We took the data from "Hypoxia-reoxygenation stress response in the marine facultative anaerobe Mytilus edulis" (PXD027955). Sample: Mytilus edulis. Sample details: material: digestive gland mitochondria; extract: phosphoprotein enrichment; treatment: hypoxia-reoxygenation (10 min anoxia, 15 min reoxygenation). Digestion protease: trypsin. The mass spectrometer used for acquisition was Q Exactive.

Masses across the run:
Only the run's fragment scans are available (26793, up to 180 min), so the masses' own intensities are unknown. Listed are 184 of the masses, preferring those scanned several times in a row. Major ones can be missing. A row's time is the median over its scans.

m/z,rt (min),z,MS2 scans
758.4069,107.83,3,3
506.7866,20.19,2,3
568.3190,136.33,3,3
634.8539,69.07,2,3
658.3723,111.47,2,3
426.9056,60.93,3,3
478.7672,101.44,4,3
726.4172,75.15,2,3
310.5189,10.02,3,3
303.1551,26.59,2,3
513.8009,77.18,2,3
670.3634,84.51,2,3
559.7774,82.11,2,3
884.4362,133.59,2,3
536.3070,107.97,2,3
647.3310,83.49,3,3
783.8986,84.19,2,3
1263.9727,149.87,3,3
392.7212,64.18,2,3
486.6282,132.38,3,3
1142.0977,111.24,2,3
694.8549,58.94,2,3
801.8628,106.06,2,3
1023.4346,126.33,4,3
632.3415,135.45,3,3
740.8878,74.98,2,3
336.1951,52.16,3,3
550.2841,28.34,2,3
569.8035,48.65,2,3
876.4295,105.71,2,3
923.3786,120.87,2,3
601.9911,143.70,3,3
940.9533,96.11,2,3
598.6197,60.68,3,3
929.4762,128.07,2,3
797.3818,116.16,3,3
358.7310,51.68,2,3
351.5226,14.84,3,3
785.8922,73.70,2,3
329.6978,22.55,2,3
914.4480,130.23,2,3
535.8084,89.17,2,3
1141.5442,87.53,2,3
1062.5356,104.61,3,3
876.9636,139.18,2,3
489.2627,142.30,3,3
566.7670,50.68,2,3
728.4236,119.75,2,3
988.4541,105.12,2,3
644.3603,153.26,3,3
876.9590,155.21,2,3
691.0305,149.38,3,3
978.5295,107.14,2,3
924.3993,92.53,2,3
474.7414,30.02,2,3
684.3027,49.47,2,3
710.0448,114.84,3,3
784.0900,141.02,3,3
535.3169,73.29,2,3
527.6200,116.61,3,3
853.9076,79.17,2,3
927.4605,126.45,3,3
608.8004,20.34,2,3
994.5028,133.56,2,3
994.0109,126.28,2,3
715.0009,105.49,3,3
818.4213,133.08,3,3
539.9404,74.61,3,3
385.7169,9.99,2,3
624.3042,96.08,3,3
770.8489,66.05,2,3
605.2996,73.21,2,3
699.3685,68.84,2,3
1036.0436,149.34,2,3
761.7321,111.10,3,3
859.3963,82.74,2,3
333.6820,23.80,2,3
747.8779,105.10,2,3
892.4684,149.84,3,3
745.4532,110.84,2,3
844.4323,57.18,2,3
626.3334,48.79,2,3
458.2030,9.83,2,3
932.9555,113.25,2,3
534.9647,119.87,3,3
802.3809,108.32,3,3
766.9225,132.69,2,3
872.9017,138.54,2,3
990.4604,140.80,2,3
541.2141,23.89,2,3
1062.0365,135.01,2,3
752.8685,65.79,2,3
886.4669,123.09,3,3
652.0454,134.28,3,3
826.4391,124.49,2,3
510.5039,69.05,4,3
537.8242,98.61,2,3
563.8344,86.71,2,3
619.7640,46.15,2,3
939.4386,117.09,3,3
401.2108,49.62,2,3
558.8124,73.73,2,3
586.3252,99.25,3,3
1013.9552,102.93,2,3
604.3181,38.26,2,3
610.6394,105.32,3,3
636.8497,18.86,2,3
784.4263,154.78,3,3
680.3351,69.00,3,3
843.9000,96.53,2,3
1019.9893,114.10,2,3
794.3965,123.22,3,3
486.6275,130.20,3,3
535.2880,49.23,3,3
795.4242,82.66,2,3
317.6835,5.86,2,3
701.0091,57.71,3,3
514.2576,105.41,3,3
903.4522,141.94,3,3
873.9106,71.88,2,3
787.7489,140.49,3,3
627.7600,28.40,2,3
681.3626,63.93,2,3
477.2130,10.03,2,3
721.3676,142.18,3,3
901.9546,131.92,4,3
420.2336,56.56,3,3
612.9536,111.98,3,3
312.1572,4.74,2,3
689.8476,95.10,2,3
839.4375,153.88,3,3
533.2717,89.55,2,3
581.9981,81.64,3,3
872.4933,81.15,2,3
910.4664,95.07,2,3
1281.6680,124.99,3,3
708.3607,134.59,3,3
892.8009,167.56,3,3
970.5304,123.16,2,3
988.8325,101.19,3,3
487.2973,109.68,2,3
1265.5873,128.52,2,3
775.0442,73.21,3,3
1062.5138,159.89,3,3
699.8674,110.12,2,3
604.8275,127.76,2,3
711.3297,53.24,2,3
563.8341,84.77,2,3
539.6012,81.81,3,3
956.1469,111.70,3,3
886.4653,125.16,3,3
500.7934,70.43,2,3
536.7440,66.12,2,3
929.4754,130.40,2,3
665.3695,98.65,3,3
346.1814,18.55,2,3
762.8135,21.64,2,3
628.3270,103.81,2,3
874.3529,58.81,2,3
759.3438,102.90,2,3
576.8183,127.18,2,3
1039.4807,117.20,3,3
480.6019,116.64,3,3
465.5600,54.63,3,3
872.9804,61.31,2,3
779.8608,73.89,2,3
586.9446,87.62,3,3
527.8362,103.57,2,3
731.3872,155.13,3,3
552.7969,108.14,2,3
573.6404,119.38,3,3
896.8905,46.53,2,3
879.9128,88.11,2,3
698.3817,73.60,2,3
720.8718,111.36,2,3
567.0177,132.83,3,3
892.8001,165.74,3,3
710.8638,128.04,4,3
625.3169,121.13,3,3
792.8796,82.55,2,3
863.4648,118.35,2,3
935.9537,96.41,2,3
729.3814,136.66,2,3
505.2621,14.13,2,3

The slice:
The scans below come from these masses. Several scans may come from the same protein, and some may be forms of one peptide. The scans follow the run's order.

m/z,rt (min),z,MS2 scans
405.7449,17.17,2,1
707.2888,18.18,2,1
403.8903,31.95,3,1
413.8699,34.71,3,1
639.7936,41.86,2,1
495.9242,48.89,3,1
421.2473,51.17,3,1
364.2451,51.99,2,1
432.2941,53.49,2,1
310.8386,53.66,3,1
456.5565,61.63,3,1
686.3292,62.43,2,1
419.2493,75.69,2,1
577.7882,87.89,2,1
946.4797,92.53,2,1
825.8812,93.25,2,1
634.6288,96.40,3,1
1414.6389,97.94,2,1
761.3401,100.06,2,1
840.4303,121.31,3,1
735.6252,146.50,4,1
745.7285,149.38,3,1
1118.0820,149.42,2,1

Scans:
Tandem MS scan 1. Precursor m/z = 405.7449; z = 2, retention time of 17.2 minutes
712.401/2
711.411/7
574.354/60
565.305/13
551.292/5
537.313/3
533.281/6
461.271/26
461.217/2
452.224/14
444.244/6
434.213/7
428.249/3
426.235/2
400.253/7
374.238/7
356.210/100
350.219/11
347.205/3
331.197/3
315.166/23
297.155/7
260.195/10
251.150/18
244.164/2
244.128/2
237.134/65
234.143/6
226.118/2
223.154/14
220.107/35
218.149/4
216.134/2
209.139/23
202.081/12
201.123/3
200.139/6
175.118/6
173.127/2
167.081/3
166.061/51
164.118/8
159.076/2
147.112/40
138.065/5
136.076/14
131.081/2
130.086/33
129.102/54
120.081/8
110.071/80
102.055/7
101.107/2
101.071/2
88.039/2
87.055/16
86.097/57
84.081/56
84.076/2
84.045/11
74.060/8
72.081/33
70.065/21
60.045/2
Peak identities: 60.045: Imm-S; 72.081: Imm-V; 84.081: Imm-K-NH3; 86.097: Imm-L/I; 87.055: Imm-N; 101.107: Imm-K; 110.071: Imm-H; 129.102: y1-H2O; 130.086: y1-NH3; 147.112: y1; 173.127: LS-CO internal; 201.123: LS internal; 202.081: SN internal; 209.139: a2; 223.154: HL-CO internal; 237.134: b2; 251.150: HL internal; 260.195: y2; 297.155: LSN-H2O internal; 315.166: LSN internal; 347.205: y6-H2O²⁺; 350.219: b3; 356.210: y6²⁺; 374.238: y3; 428.249: LSNL internal; 444.244: y4-NH3; 452.224: HLSN internal; 461.271: y4; 533.281: b5-H2O; 551.292: b5; 574.354: y5; 711.411: y6
Interpretation: VHLSNLK
ID confidence: 0.99

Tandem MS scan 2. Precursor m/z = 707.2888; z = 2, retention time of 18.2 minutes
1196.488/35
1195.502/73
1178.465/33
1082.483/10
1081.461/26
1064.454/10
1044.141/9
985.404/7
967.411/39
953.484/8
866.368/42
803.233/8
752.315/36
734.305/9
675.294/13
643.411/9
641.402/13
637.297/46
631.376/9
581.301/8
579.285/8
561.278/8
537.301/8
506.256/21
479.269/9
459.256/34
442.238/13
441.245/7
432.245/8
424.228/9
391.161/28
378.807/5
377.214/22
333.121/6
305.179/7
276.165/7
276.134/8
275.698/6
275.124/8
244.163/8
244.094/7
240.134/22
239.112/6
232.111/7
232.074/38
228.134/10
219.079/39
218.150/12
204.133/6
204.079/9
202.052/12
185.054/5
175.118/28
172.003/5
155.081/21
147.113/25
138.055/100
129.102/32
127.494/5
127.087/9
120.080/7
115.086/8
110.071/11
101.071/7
Peak identities: 155.081: b2-CH4SO; 175.118: y1; 219.079: b2; 276.165: y2; 333.121: b3; 377.214: y3; 506.256: y4; 637.297: y5; 675.294: precursor-CH4SO²⁺; 734.305: y6-H2O; 752.315: y6; 866.368: y7; 967.411: y8; 1081.461: y9; 1178.465: y10-NH3; 1195.502: y10
Interpretation: AM(+15.99)NNTNDMETTR
ID confidence: 0.99

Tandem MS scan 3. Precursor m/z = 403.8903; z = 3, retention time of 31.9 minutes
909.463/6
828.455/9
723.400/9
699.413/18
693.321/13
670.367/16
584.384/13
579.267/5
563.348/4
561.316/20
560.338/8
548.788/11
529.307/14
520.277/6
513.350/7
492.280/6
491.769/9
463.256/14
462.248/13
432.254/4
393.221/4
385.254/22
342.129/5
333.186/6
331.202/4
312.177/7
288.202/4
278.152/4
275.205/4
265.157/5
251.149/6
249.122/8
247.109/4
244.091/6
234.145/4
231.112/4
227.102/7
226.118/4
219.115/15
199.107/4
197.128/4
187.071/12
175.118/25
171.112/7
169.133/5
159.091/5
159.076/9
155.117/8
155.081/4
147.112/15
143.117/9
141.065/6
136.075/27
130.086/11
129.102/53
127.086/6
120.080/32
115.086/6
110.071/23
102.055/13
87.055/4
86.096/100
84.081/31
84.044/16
Peak identities: 84.044: Imm-E-H2O; 84.081: Imm-K-NH3; 86.096: Imm-L/I; 102.055: Imm-E; 143.117: a2; 171.112: b2; 175.118: y1; 288.202: y2; 342.129: PED internal; 385.254: y3; 463.256: y8²⁺; 491.769: y9²⁺; 513.350: y4; 520.277: y10²⁺; 548.788: y11²⁺; 584.384: y5; 699.413: y6; 828.455: y7
Interpretation: LGGGPEDAKPIR
ID confidence: 0.99

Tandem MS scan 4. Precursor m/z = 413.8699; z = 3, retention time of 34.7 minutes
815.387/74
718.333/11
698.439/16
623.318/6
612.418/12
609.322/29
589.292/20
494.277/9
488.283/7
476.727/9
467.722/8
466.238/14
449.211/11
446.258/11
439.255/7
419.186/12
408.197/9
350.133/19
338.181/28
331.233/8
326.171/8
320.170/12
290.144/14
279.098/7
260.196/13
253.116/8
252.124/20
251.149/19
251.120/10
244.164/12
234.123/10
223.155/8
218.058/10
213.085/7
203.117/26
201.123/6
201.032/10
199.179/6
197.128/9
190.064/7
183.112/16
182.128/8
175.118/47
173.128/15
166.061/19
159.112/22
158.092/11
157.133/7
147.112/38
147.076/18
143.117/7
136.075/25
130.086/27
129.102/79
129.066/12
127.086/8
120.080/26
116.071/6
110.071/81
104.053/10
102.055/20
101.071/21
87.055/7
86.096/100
Peak identities: 86.096: Imm-L/I; 102.055: Imm-E; 110.071: Imm-H; 147.076: a2; 158.092: y1-NH3; 175.118: y1; 290.144: y2; 320.170: SIH-H2O internal; 338.181: SIH internal; 408.197: y7²⁺; 419.186: y3; 467.722: y8-H2O²⁺; 476.727: y8²⁺; 589.292: y5; 718.333: y6; 815.387: y7
Interpretation: SSIHPEGLEDR
ID confidence: 0.99

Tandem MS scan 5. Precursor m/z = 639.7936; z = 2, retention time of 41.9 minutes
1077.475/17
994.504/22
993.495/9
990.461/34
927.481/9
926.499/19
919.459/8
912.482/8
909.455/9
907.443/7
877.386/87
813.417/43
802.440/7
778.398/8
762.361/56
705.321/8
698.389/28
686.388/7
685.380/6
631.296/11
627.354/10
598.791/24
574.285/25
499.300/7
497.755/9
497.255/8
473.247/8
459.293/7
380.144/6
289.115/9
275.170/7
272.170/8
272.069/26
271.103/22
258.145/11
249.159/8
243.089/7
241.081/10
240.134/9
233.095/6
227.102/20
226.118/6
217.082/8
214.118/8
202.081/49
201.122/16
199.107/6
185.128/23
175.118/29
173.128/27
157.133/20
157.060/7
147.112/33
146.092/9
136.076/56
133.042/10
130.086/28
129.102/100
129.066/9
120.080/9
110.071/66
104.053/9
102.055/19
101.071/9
Peak identities: 104.053: Imm-M; 175.118: y1; 202.081: b2; 271.103: b3-H2O; 272.170: y2; 289.115: b3; 473.247: y4; 574.285: y5; 705.321: y6; 762.361: y7; 877.386: y8; 990.461: y9
Interpretation: SNSLDGMTSNPR
ID confidence: 0.99

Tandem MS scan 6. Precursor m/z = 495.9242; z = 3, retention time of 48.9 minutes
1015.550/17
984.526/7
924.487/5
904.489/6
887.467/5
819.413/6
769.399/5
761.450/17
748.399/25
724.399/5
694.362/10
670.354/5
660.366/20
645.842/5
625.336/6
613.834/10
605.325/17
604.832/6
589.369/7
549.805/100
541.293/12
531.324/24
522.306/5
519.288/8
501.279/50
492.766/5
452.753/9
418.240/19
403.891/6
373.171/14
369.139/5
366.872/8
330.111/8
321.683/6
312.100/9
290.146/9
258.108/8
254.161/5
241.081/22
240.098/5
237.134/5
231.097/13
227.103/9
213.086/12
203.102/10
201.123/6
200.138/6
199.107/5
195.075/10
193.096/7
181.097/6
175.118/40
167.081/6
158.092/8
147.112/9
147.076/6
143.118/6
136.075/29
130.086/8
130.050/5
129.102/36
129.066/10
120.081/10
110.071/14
Peak identities: 136.075: Imm-Y; 158.092: y1-NH3; 175.118: y1; 199.107: PE-CO internal; 227.103: PE internal; 231.097: a2; 240.098: EQ-H2O internal; 241.081: b2-H2O; 254.161: PR internal; 258.108: EQ internal; 366.872: y9³⁺; 369.139: b3-H2O; 452.753: y7²⁺; 492.766: y8-NH3²⁺; 501.279: y8²⁺; 522.306: y4; 541.293: y9-NH3²⁺; 549.805: y9²⁺; 604.832: y10-H2O²⁺; 605.325: y10-NH3²⁺; 613.834: y10²⁺; 748.399: y6; 887.467: y7-NH3; 904.489: y7; 984.526: y8-NH3
Interpretation: EEQPPRPEYLAR selected as M+1
ID confidence: 0.99

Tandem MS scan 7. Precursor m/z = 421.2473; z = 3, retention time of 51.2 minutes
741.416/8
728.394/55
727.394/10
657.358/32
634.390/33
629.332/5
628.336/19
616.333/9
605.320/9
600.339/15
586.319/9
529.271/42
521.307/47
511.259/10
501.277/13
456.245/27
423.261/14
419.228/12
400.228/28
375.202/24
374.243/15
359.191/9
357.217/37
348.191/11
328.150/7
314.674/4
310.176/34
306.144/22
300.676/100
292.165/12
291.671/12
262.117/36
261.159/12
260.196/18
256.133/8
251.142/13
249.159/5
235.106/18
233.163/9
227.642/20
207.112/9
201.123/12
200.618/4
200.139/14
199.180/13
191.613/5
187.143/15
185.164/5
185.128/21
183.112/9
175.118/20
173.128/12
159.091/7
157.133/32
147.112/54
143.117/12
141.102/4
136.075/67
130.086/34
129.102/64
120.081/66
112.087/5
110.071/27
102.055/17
Peak identities: 102.055: Imm-E; 112.087: Imm-R-NH3; 120.081: Imm-F; 129.102: y1-H2O; 130.086: y1-NH3; 147.112: y1; 256.133: b5-H2O²⁺; 260.196: y2; 261.159: y4²⁺; 314.674: b6²⁺; 374.243: y3; 375.202: IFN internal; 501.277: a5; 511.259: b5-H2O; 521.307: y4; 529.271: b5; 628.336: b6; 634.390: y5
Interpretation: RESGVVIFNLK
ID confidence: 0.99

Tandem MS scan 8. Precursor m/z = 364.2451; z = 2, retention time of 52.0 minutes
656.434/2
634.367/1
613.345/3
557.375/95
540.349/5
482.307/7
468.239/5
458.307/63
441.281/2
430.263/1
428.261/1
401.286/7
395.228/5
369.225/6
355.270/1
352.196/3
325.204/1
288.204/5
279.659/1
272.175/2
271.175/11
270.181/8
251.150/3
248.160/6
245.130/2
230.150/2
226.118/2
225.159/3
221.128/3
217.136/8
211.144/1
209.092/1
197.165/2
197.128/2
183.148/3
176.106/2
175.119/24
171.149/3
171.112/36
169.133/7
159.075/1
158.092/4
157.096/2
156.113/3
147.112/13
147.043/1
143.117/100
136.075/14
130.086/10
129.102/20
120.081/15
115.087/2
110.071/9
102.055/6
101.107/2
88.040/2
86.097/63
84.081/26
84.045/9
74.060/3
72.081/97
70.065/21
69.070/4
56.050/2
Peak identities: 72.081: Imm-V; 86.097: Imm-L/I; 129.102: VG-CO internal; 143.117: a2; 157.096: VG internal; 158.092: y1-NH3; 171.112: b2; 175.119: y1; 270.181: b3; 271.175: y2-NH3; 288.204: y2; 401.286: y3; 441.281: y4-NH3; 458.307: y4; 540.349: y5-NH3; 557.375: y5
Interpretation: AVVGLIR
ID confidence: 0.99

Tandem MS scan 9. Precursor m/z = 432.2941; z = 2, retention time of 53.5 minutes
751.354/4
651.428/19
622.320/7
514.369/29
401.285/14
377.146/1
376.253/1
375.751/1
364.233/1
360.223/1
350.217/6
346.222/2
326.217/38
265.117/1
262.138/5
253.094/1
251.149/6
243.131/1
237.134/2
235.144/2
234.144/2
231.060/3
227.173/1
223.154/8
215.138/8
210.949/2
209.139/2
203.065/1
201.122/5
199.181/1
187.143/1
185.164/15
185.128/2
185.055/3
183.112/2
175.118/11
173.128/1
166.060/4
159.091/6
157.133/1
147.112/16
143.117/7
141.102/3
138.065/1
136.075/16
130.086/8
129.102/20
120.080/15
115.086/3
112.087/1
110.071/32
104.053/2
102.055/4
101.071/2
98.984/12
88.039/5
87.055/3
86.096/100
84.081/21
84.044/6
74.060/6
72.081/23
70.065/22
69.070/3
Peak identities: 72.081: Imm-V; 86.096: Imm-L/I; 110.071: Imm-H; 112.087: Imm-R-NH3; 175.118: y1; 185.164: a2; 199.181: LL-CO internal; 209.139: VH-CO internal; 223.154: HL-CO internal; 227.173: LL internal; 237.134: VH internal; 251.149: HL internal; 326.217: y5²⁺; 350.217: b3; 364.233: HLL internal; 375.751: y6²⁺; 401.285: y3; 514.369: y4; 651.428: y5
Interpretation: IVHLLLR
ID confidence: 0.95

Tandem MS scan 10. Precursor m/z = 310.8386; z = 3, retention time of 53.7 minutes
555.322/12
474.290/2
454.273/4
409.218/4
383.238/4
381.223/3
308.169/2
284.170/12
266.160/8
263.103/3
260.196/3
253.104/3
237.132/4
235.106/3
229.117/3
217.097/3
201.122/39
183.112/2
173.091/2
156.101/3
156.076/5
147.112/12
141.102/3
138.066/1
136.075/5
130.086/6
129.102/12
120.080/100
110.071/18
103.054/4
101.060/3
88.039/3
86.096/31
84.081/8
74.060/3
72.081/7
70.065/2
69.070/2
Peak identities: 72.081: Imm-V; 74.060: y1²⁺; 84.081: Imm-K-NH3; 86.096: Imm-L/I; 88.039: Imm-D; 110.071: Imm-H; 120.080: Imm-F; 129.102: y1-H2O; 130.086: y1-NH3; 147.112: y1; 173.091: TA internal; 201.122: DI-CO internal; 229.117: DI internal; 235.106: a2; 237.132: VH internal; 263.103: b2; 266.160: y2-H2O; 284.170: y2; 308.169: AVH internal; 383.238: y3; 409.218: TAVH internal; 454.273: y4; 555.322: y5
Interpretation: FDITAVHK
ID confidence: 0.99

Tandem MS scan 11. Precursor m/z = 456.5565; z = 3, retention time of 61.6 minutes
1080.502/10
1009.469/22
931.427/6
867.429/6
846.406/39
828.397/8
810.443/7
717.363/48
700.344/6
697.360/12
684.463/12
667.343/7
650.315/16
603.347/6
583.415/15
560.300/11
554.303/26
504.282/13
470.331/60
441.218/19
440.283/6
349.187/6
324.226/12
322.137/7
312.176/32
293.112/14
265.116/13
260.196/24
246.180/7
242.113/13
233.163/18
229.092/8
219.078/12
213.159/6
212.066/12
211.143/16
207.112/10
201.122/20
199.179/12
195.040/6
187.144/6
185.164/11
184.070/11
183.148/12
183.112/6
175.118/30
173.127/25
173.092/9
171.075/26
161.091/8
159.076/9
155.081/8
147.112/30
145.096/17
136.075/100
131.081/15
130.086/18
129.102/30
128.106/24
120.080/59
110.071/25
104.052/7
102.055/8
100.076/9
Peak identities: 102.055: Imm-E; 110.071: Imm-H; 136.075: Imm-Y; 173.127: a2; 175.118: y1; 183.112: b2-H2O; 201.122: b2; 312.176: y2; 322.137: SAY internal; 441.218: y3; 554.303: y4; 700.344: y5-NH3; 717.363: y5; 828.397: y6-H2O; 846.406: y6; 1009.469: y7; 1080.502: y8
Interpretation: VTSAYEYLEHR
ID confidence: 0.99

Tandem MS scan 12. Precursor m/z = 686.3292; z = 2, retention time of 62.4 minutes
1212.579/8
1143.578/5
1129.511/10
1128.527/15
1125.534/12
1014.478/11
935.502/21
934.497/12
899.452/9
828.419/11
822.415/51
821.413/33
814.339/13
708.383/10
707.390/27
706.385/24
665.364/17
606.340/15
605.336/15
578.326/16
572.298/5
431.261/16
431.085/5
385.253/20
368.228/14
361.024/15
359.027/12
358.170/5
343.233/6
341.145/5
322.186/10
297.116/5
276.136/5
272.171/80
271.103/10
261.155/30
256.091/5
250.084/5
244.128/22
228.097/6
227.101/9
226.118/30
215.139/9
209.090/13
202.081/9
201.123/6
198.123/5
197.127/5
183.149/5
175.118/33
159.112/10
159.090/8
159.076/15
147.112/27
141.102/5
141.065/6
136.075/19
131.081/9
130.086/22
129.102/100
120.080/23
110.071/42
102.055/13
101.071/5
Peak identities: 120.080: Imm-F; 129.102: y1-H2O; 130.086: y1-NH3; 136.075: Imm-Y; 147.112: y1; 226.118: b2-H2O; 227.101: b2-NH3; 244.128: b2; 261.155: y2; 341.145: b3-NH3; 358.170: b3; 431.261: y4; 578.326: y5; 665.364: y6; 828.419: y7; 899.452: y8; 1014.478: y9; 1128.527: y10
Interpretation: DKNDAYSFGINK
ID confidence: 0.99

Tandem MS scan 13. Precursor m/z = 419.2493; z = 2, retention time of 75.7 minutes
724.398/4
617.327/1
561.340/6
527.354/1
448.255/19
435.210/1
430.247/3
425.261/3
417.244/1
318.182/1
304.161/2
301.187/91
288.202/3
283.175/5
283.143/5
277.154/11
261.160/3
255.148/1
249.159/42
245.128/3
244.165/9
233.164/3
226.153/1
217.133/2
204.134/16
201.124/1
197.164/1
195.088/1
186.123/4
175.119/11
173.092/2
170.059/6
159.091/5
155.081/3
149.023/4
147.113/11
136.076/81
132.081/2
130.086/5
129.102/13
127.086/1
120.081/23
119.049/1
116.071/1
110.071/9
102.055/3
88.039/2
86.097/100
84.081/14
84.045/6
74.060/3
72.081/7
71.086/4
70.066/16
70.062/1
Peak identities: 70.066: Imm-P; 84.081: Imm-K-NH3; 86.097: Imm-L/I; 120.081: Imm-F; 127.086: PG-CO internal; 129.102: y1-H2O; 130.086: y1-NH3; 136.076: Imm-Y; 147.113: y1; 155.081: PG internal; 186.123: y2-H2O; 204.134: y2; 217.133: FP-CO internal; 233.164: IF-CO internal; 245.128: FP internal; 249.159: a2; 261.160: IF internal; 277.154: b2; 283.175: y3-H2O; 301.187: y3; 430.247: y4-H2O; 448.255: y4; 561.340: y5; 724.398: y6
Interpretation: LYIFPGK
ID confidence: 0.99

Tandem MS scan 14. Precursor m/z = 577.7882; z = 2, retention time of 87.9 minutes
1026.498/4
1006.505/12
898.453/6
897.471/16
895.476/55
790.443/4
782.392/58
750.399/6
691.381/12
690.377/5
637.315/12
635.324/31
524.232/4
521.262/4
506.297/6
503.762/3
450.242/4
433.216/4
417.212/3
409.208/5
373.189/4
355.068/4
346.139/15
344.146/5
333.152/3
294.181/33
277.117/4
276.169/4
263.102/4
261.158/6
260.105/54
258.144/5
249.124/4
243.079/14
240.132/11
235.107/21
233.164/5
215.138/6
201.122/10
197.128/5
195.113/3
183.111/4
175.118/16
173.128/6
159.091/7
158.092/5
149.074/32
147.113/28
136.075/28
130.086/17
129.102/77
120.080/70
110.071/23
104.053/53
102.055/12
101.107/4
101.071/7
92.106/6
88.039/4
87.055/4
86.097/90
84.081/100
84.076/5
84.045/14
Peak identities: -
Interpretation: unassigned

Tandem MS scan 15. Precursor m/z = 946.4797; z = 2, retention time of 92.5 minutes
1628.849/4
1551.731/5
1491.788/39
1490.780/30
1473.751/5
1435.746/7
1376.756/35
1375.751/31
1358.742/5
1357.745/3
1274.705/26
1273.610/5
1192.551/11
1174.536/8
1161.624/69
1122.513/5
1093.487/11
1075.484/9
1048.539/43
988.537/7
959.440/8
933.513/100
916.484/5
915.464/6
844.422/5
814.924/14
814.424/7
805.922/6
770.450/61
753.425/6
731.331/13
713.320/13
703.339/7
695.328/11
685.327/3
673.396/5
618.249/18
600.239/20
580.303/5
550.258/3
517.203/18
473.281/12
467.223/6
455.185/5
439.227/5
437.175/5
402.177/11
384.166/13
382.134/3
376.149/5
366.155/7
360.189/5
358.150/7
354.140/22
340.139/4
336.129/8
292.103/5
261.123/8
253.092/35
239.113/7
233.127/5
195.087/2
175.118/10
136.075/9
Peak identities: 136.075: Imm-Y; 175.118: y1; 233.127: YP-CO internal; 239.113: TH internal; 253.092: HD internal; 261.123: YP internal; 336.129: THD-H2O internal; 354.140: THD internal; 376.149: DYP internal; 384.166: b3-H2O; 402.177: b3; 455.185: THDT internal; 467.223: HDTI internal; 473.281: y4; 517.203: b4; 600.239: b5-H2O; 618.249: b5; 673.396: y6; 703.339: a6; 713.320: b6-H2O; 731.331: b6; 753.425: y7-NH3; 770.450: y7; 814.424: y14²⁺; 814.924: y14²⁺ isotope; 844.422: b7; 916.484: y8-NH3; 933.513: y8; 959.440: b8; 1048.539: y9; 1122.513: b9; 1161.624: y10; 1274.705: y11; 1357.745: y12-H2O; 1375.751: y12; 1376.756: y12 isotope; 1473.751: y13-NH3; 1490.780: y13; 1491.788: y13 isotope
Interpretation: YTHDTILDYPSIGQIR
ID confidence: 0.99

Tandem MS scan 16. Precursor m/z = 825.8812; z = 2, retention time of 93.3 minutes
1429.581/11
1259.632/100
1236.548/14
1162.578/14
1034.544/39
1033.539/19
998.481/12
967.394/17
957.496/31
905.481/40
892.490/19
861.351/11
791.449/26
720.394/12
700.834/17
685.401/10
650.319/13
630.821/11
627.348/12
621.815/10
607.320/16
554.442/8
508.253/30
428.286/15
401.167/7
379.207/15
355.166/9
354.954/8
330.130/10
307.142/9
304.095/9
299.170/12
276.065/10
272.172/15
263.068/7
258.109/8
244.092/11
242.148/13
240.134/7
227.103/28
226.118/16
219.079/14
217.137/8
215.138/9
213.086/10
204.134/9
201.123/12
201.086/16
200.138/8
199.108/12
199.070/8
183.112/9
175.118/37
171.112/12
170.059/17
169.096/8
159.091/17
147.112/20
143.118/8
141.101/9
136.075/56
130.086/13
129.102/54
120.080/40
Peak identities: 120.080: Imm-F; 175.118: y1; 299.170: NAL internal; 304.095: b3; 379.207: y3; 508.253: y4; 607.320: y5; 720.394: y6; 905.481: y8; 1033.539: y9; 1034.544: y9 isotope; 1162.578: y10; 1259.632: y11
Interpretation: GDMSPEQNALVEGFR selected as M+1
ID confidence: 0.99

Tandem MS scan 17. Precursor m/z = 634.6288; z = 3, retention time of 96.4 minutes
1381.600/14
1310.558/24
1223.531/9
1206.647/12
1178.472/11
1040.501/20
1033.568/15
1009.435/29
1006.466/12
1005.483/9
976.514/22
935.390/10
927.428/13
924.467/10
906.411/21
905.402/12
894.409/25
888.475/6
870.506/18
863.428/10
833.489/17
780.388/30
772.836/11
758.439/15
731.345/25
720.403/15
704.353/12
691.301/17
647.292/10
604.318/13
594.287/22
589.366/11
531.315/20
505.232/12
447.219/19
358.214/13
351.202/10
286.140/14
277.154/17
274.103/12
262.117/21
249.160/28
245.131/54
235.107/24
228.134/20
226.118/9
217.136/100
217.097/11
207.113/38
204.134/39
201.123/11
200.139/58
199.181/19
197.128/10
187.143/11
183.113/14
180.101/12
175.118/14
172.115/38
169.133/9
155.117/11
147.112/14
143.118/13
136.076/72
Peak identities: 136.076: Imm-Y; 147.112: y1; 204.134: y2; 217.136: a2; 245.131: b2; 274.103: ASD internal; 358.214: b3; 447.219: y5; 594.287: y6; 691.301: y13²⁺; 731.345: y7; 772.836: y14²⁺; 894.409: y8; 1009.435: y9; 1223.531: y11; 1310.558: y12; 1381.600: y13
Interpretation: MLIYASDVDYHFAGDGK
ID confidence: 0.99

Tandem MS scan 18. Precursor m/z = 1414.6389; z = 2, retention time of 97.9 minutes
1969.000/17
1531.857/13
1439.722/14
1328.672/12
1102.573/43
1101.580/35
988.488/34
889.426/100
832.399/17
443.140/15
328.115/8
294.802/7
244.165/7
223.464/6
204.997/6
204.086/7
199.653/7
Peak identities: 244.165: y2; 328.115: PDD internal; 443.140: PDDD internal; 832.399: y8; 889.426: y9; 988.488: y10; 1101.580: y11; 1439.722: y14-NH3; 1969.000: y19
Interpretation: DSPDDDNTPSN(+0.98)NVQNIIVGPTDSSTPK
ID confidence: 0.25
Alternatives: DSPDDDNTPSNN(+0.98)VQNIIVGPTDSSTPK 0.20; DSPDDDNTPSNNVQN(+0.98)IIVGPTDSSTPK 0.05

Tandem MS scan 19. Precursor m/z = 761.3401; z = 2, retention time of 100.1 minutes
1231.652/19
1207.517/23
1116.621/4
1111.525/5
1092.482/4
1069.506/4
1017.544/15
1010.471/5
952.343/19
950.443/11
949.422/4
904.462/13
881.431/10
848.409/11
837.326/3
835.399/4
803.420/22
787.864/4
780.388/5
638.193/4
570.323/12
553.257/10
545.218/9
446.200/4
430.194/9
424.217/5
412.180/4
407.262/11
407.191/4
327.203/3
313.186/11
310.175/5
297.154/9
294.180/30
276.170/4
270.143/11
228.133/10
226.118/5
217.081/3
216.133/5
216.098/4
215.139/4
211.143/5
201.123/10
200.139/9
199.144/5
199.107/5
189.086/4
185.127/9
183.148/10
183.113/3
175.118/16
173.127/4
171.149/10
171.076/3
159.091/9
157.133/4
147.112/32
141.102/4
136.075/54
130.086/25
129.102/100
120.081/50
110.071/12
Peak identities: 120.081: Imm-F; 129.102: y1-H2O; 130.086: y1-NH3; 136.075: Imm-Y; 147.112: y1; 216.133: SK internal; 276.170: y2-H2O; 294.180: y2; 297.154: b3-H2O; 407.262: y3; 412.180: b4-H2O; 430.194: b4; 545.218: b5; 570.323: y4; 837.326: b7; 848.409: y6; 952.343: b8; 1092.482: y8; 1207.517: y9
Interpretation: (+42.01)-GSKDDEYDYLFK
ID confidence: 0.99

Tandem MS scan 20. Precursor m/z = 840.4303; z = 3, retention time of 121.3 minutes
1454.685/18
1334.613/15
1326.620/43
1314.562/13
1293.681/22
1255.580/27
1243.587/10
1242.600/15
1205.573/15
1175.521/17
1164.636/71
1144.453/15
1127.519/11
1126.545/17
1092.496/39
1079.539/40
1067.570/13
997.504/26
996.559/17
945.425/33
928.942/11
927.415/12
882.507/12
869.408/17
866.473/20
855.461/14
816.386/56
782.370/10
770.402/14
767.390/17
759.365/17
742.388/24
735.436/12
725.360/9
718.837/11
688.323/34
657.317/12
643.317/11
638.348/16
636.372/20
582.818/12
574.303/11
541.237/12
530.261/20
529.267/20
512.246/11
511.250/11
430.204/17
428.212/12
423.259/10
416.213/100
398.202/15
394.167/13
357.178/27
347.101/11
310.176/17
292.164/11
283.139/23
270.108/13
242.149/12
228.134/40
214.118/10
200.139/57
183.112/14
Peak identities: 200.139: a2; 228.134: b2; 283.139: PAN internal; 292.164: y2-H2O; 310.176: y2; 357.178: b3; 423.259: y3; 428.212: b4; 430.204: PANF internal; 511.250: b5-H2O; 529.267: b5; 574.303: y10-NH3²⁺; 582.818: y10²⁺; 636.372: y5; 638.348: y11-H2O²⁺; 643.317: PANFVN internal; 657.317: b6; 735.436: y6; 770.402: b7; 882.507: y7; 996.559: y8; 1067.570: y9; 1127.519: b10; 1164.636: y10; 1293.681: y11
Interpretation: NLEATQIENNVEPANFVNVIYK
ID confidence: 0.99
Likely interfering peptide: AVADC(+57.02)FTEYKELFEGAGTNPGDK, charge 3, m/z 840.39; its peaks: 242.149: b3; 416.213: y4; 688.323: y7; 759.365: y8; 816.386: y9; 945.425: y10; 1092.496: y11; 1205.573: y12; 1314.562: b11; 1334.613: y13

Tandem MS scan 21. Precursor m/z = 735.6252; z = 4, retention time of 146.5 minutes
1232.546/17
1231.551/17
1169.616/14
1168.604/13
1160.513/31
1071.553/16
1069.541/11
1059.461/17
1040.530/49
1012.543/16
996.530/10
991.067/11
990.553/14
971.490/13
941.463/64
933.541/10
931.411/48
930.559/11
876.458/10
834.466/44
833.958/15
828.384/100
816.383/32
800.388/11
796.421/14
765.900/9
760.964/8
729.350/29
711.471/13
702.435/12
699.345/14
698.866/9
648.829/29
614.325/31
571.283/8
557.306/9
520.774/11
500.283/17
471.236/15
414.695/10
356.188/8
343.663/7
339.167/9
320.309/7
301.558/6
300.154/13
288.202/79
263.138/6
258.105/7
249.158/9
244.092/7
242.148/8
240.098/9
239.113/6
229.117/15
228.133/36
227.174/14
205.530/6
Peak identities: 228.133: VQ internal; 229.117: DL internal; 244.092: QD internal; 288.202: y2; 414.695: b7²⁺; 471.236: b8²⁺; 500.283: y4; 520.774: b9²⁺; 571.283: b5; 614.325: y5; 648.829: b11²⁺; 699.345: b6; 729.350: y6; 800.388: a7; 816.383: y7; 828.384: b7; 931.411: y8; 941.463: b8; 996.530: b18-NH3²⁺; 1012.543: a9; 1040.530: b9; 1059.461: y9; 1160.513: y10; 1168.604: b10; 1169.616: b10 isotope; 1231.551: y11; 1232.546: y11 isotope
Interpretation: RPTDTQELVQQVLSLATQDSDNPDLR
ID confidence: 0.99

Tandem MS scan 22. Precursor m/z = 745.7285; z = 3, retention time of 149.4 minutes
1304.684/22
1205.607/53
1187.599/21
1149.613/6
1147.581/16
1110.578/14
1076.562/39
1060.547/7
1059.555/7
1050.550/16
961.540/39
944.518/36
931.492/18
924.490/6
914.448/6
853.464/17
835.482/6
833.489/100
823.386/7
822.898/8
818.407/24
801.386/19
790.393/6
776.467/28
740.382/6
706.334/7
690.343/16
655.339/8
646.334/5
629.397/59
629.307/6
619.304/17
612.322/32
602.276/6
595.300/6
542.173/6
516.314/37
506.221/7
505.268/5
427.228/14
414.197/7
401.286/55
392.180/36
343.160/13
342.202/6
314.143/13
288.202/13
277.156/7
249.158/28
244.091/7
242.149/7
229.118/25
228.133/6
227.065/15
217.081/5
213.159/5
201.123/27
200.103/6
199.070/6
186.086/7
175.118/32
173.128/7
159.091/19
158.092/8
Peak identities: 158.092: y1-NH3; 175.118: y1; 186.086: NA internal; 200.103: AQ internal; 201.123: DI-CO internal; 213.159: LV internal; 228.133: IN internal; 229.118: DI internal; 242.149: QL internal; 244.091: DQ internal; 249.158: a2; 277.156: b2; 288.202: y2; 314.143: NAQ internal; 342.202: LVE internal; 343.160: DIN internal; 392.180: b3; 401.286: y3; 414.197: DINA internal; 427.228: INAQ internal; 505.268: b4; 506.221: YDIN internal; 516.314: y4; 602.276: b5-NH3; 619.304: b5; 629.397: y5; 690.343: b6; 776.467: y6; 801.386: b7-NH3; 818.407: b7; 833.489: y7; 914.448: b8-NH3; 931.492: b8; 944.518: y8-NH3; 961.540: y8; 1059.555: y9-NH3; 1076.562: y9; 1187.599: y10-H2O; 1205.607: y10; 1304.684: y11
Interpretation: LYDINAQLVEDQGFLDLLR
ID confidence: 0.99

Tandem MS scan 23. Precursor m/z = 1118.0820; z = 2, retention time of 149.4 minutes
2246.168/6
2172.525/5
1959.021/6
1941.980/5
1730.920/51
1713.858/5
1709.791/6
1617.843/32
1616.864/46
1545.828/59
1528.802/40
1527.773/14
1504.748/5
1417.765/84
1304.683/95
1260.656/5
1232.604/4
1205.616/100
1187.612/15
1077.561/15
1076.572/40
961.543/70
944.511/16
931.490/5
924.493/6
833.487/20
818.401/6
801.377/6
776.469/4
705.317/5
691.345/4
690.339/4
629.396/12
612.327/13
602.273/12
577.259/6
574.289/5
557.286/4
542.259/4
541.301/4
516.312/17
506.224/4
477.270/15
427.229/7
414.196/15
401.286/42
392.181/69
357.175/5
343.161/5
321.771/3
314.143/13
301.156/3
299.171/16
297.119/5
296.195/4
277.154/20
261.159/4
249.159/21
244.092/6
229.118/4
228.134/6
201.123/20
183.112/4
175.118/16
Same neutral mass as scan 22, at another charge and at about the same time. Recurring here: scan 22's y4, y5, y6, y7, y8, y9, y10 and y11.
Peak identities: 175.118: y1; 201.123: DI-CO internal; 228.134: IN internal; 229.118: DI internal; 244.092: DQ internal; 249.159: a2; 261.159: FL internal; 277.154: b2; 299.171: INA internal; 314.143: NAQ internal; 343.161: DIN internal; 392.181: b3; 401.286: y3; 414.196: DINA internal; 427.229: INAQ internal; 506.224: YDIN internal; 516.312: y4; 602.273: b5-NH3; 629.396: y5; 690.339: b6; 776.469: y6; 801.377: b7-NH3; 818.401: b7; 833.487: y7; 931.490: b8; 944.511: y8-NH3; 961.543: y8; 1076.572: y9; 1187.612: y10-H2O; 1205.616: y10; 1304.683: y11; 1417.765: y12; 1528.802: y13-NH3; 1545.828: y13; 1616.864: y14; 1713.858: y15-NH3; 1730.920: y15; 1941.980: y17-NH3; 1959.021: y17
Interpretation: LYDINAQLVEDQGFLDLLR
ID confidence: 0.99

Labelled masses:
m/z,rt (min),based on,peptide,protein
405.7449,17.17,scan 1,VHLSNLK,AFG3 (A0A8S3TA38)
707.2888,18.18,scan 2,AM(+15.99)NNTNDMETTR,CTNNB1 (A0A8S3S9Q1)
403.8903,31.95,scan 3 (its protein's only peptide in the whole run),LGGGPEDAKPIR,non-specific serine/threonine protein kinase (A0A8S3QA46) (rests on one peptide)
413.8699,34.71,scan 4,SSIHPEGLEDR,Integrin beta (A0A8S3UF43)
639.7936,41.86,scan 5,SNSLDGMTSNPR,"Cyclin-Y,Cyclin-Y-like protein 1,Cyclin-Y-like protein 1-B,Cyclin-Y-like protein 2,Cyclin-Y-like protein 1-A,Putative cyclin-Y-like protein 3 (A0A8S3TRR8)"
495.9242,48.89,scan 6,EEQPPRPEYLAR selected as M+1,Anoctamin (A0A8S3U3Q4)
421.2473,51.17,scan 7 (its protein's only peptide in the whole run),RESGVVIFNLK,COL6A (A0A8S3V6X8) (rests on one peptide)
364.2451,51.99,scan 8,AVVGLIR,CTNNB1 (A0A8S3S9Q1)
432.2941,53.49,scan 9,IVHLLLR,CTNNB1 (A0A8S3S9Q1)
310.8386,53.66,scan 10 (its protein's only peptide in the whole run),FDITAVHK,Large ribosomal subunit protein mL39 (A0A8S3V1X5) (rests on one peptide)
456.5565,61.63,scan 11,VTSAYEYLEHR,SLC5A6 (A0A8S3QQM6)
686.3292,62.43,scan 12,DKNDAYSFGINK,Anoctamin (A0A8S3U3Q4)
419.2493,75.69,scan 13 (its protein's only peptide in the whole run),LYIFPGK,DAO (A0A8S3V8F7) (rests on one peptide)
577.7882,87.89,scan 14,unassigned,-
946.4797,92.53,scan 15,YTHDTILDYPSIGQIR,Integrin beta (A0A8S3UF43)
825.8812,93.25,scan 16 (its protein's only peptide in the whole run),GDMSPEQNALVEGFR selected as M+1,non-specific serine/threonine protein kinase (A0A8S3QA46) (rests on one peptide)
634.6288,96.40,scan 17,MLIYASDVDYHFAGDGK,Integrin beta (A0A8S3UF43)
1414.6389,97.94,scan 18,DSPDDDNTPSN(+0.98)NVQNIIVGPTDSSTPK (only a guess),"RAB11A (A0A8S3TE39), if the peptide is right"
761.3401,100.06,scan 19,(+42.01)-GSKDDEYDYLFK,RAB11A (A0A8S3TE39)
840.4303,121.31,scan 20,NLEATQIENNVEPANFVNVIYK,AFG3 (A0A8S3TA38)
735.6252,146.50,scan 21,RPTDTQELVQQVLSLATQDSDNPDLR,AP complex subunit beta (A0A8S3QFL2)
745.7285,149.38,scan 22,LYDINAQLVEDQGFLDLLR,AP complex subunit beta (A0A8S3QFL2)
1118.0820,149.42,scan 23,LYDINAQLVEDQGFLDLLR,AP complex subunit beta (A0A8S3QFL2)

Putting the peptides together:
- Scans 1 and 20: 2 peptides of AFG3 (MEDL_41288, A0A8S3TA38). These scans cover residues 1471-1492 and 1735-1741 of its 1880 residues.
- Scans 2, 8 and 9: 3 peptides of CTNNB1 (MEDL_30816, A0A8S3S9Q1). These scans cover residues 82-93, 390-396 and 417-423 of its 686 residues.
- Scans 3 and 16: 2 peptides of non-specific serine/threonine protein kinase (MEDL_7452, A0A8S3QA46). These scans cover residues 1141-1152 and 1231-1245 of its 1299 residues.
- Scans 4, 15 and 17: 3 peptides of Integrin beta (MEDL_52080, A0A8S3UF43). These scans cover residues 1-17, 40-55 and 180-190 of its 543 residues.
- Scans 6 and 12: 2 peptides of Anoctamin (MEDL_52992, A0A8S3U3Q4). These scans cover residues 247-258 and 433-444 of its 959 residues.
- Scans 21, 22 and 23: 2 peptides of AP complex subunit beta (MEDL_9246, A0A8S3QFL2). These scans cover residues 148-166 and 496-521 of its 941 residues.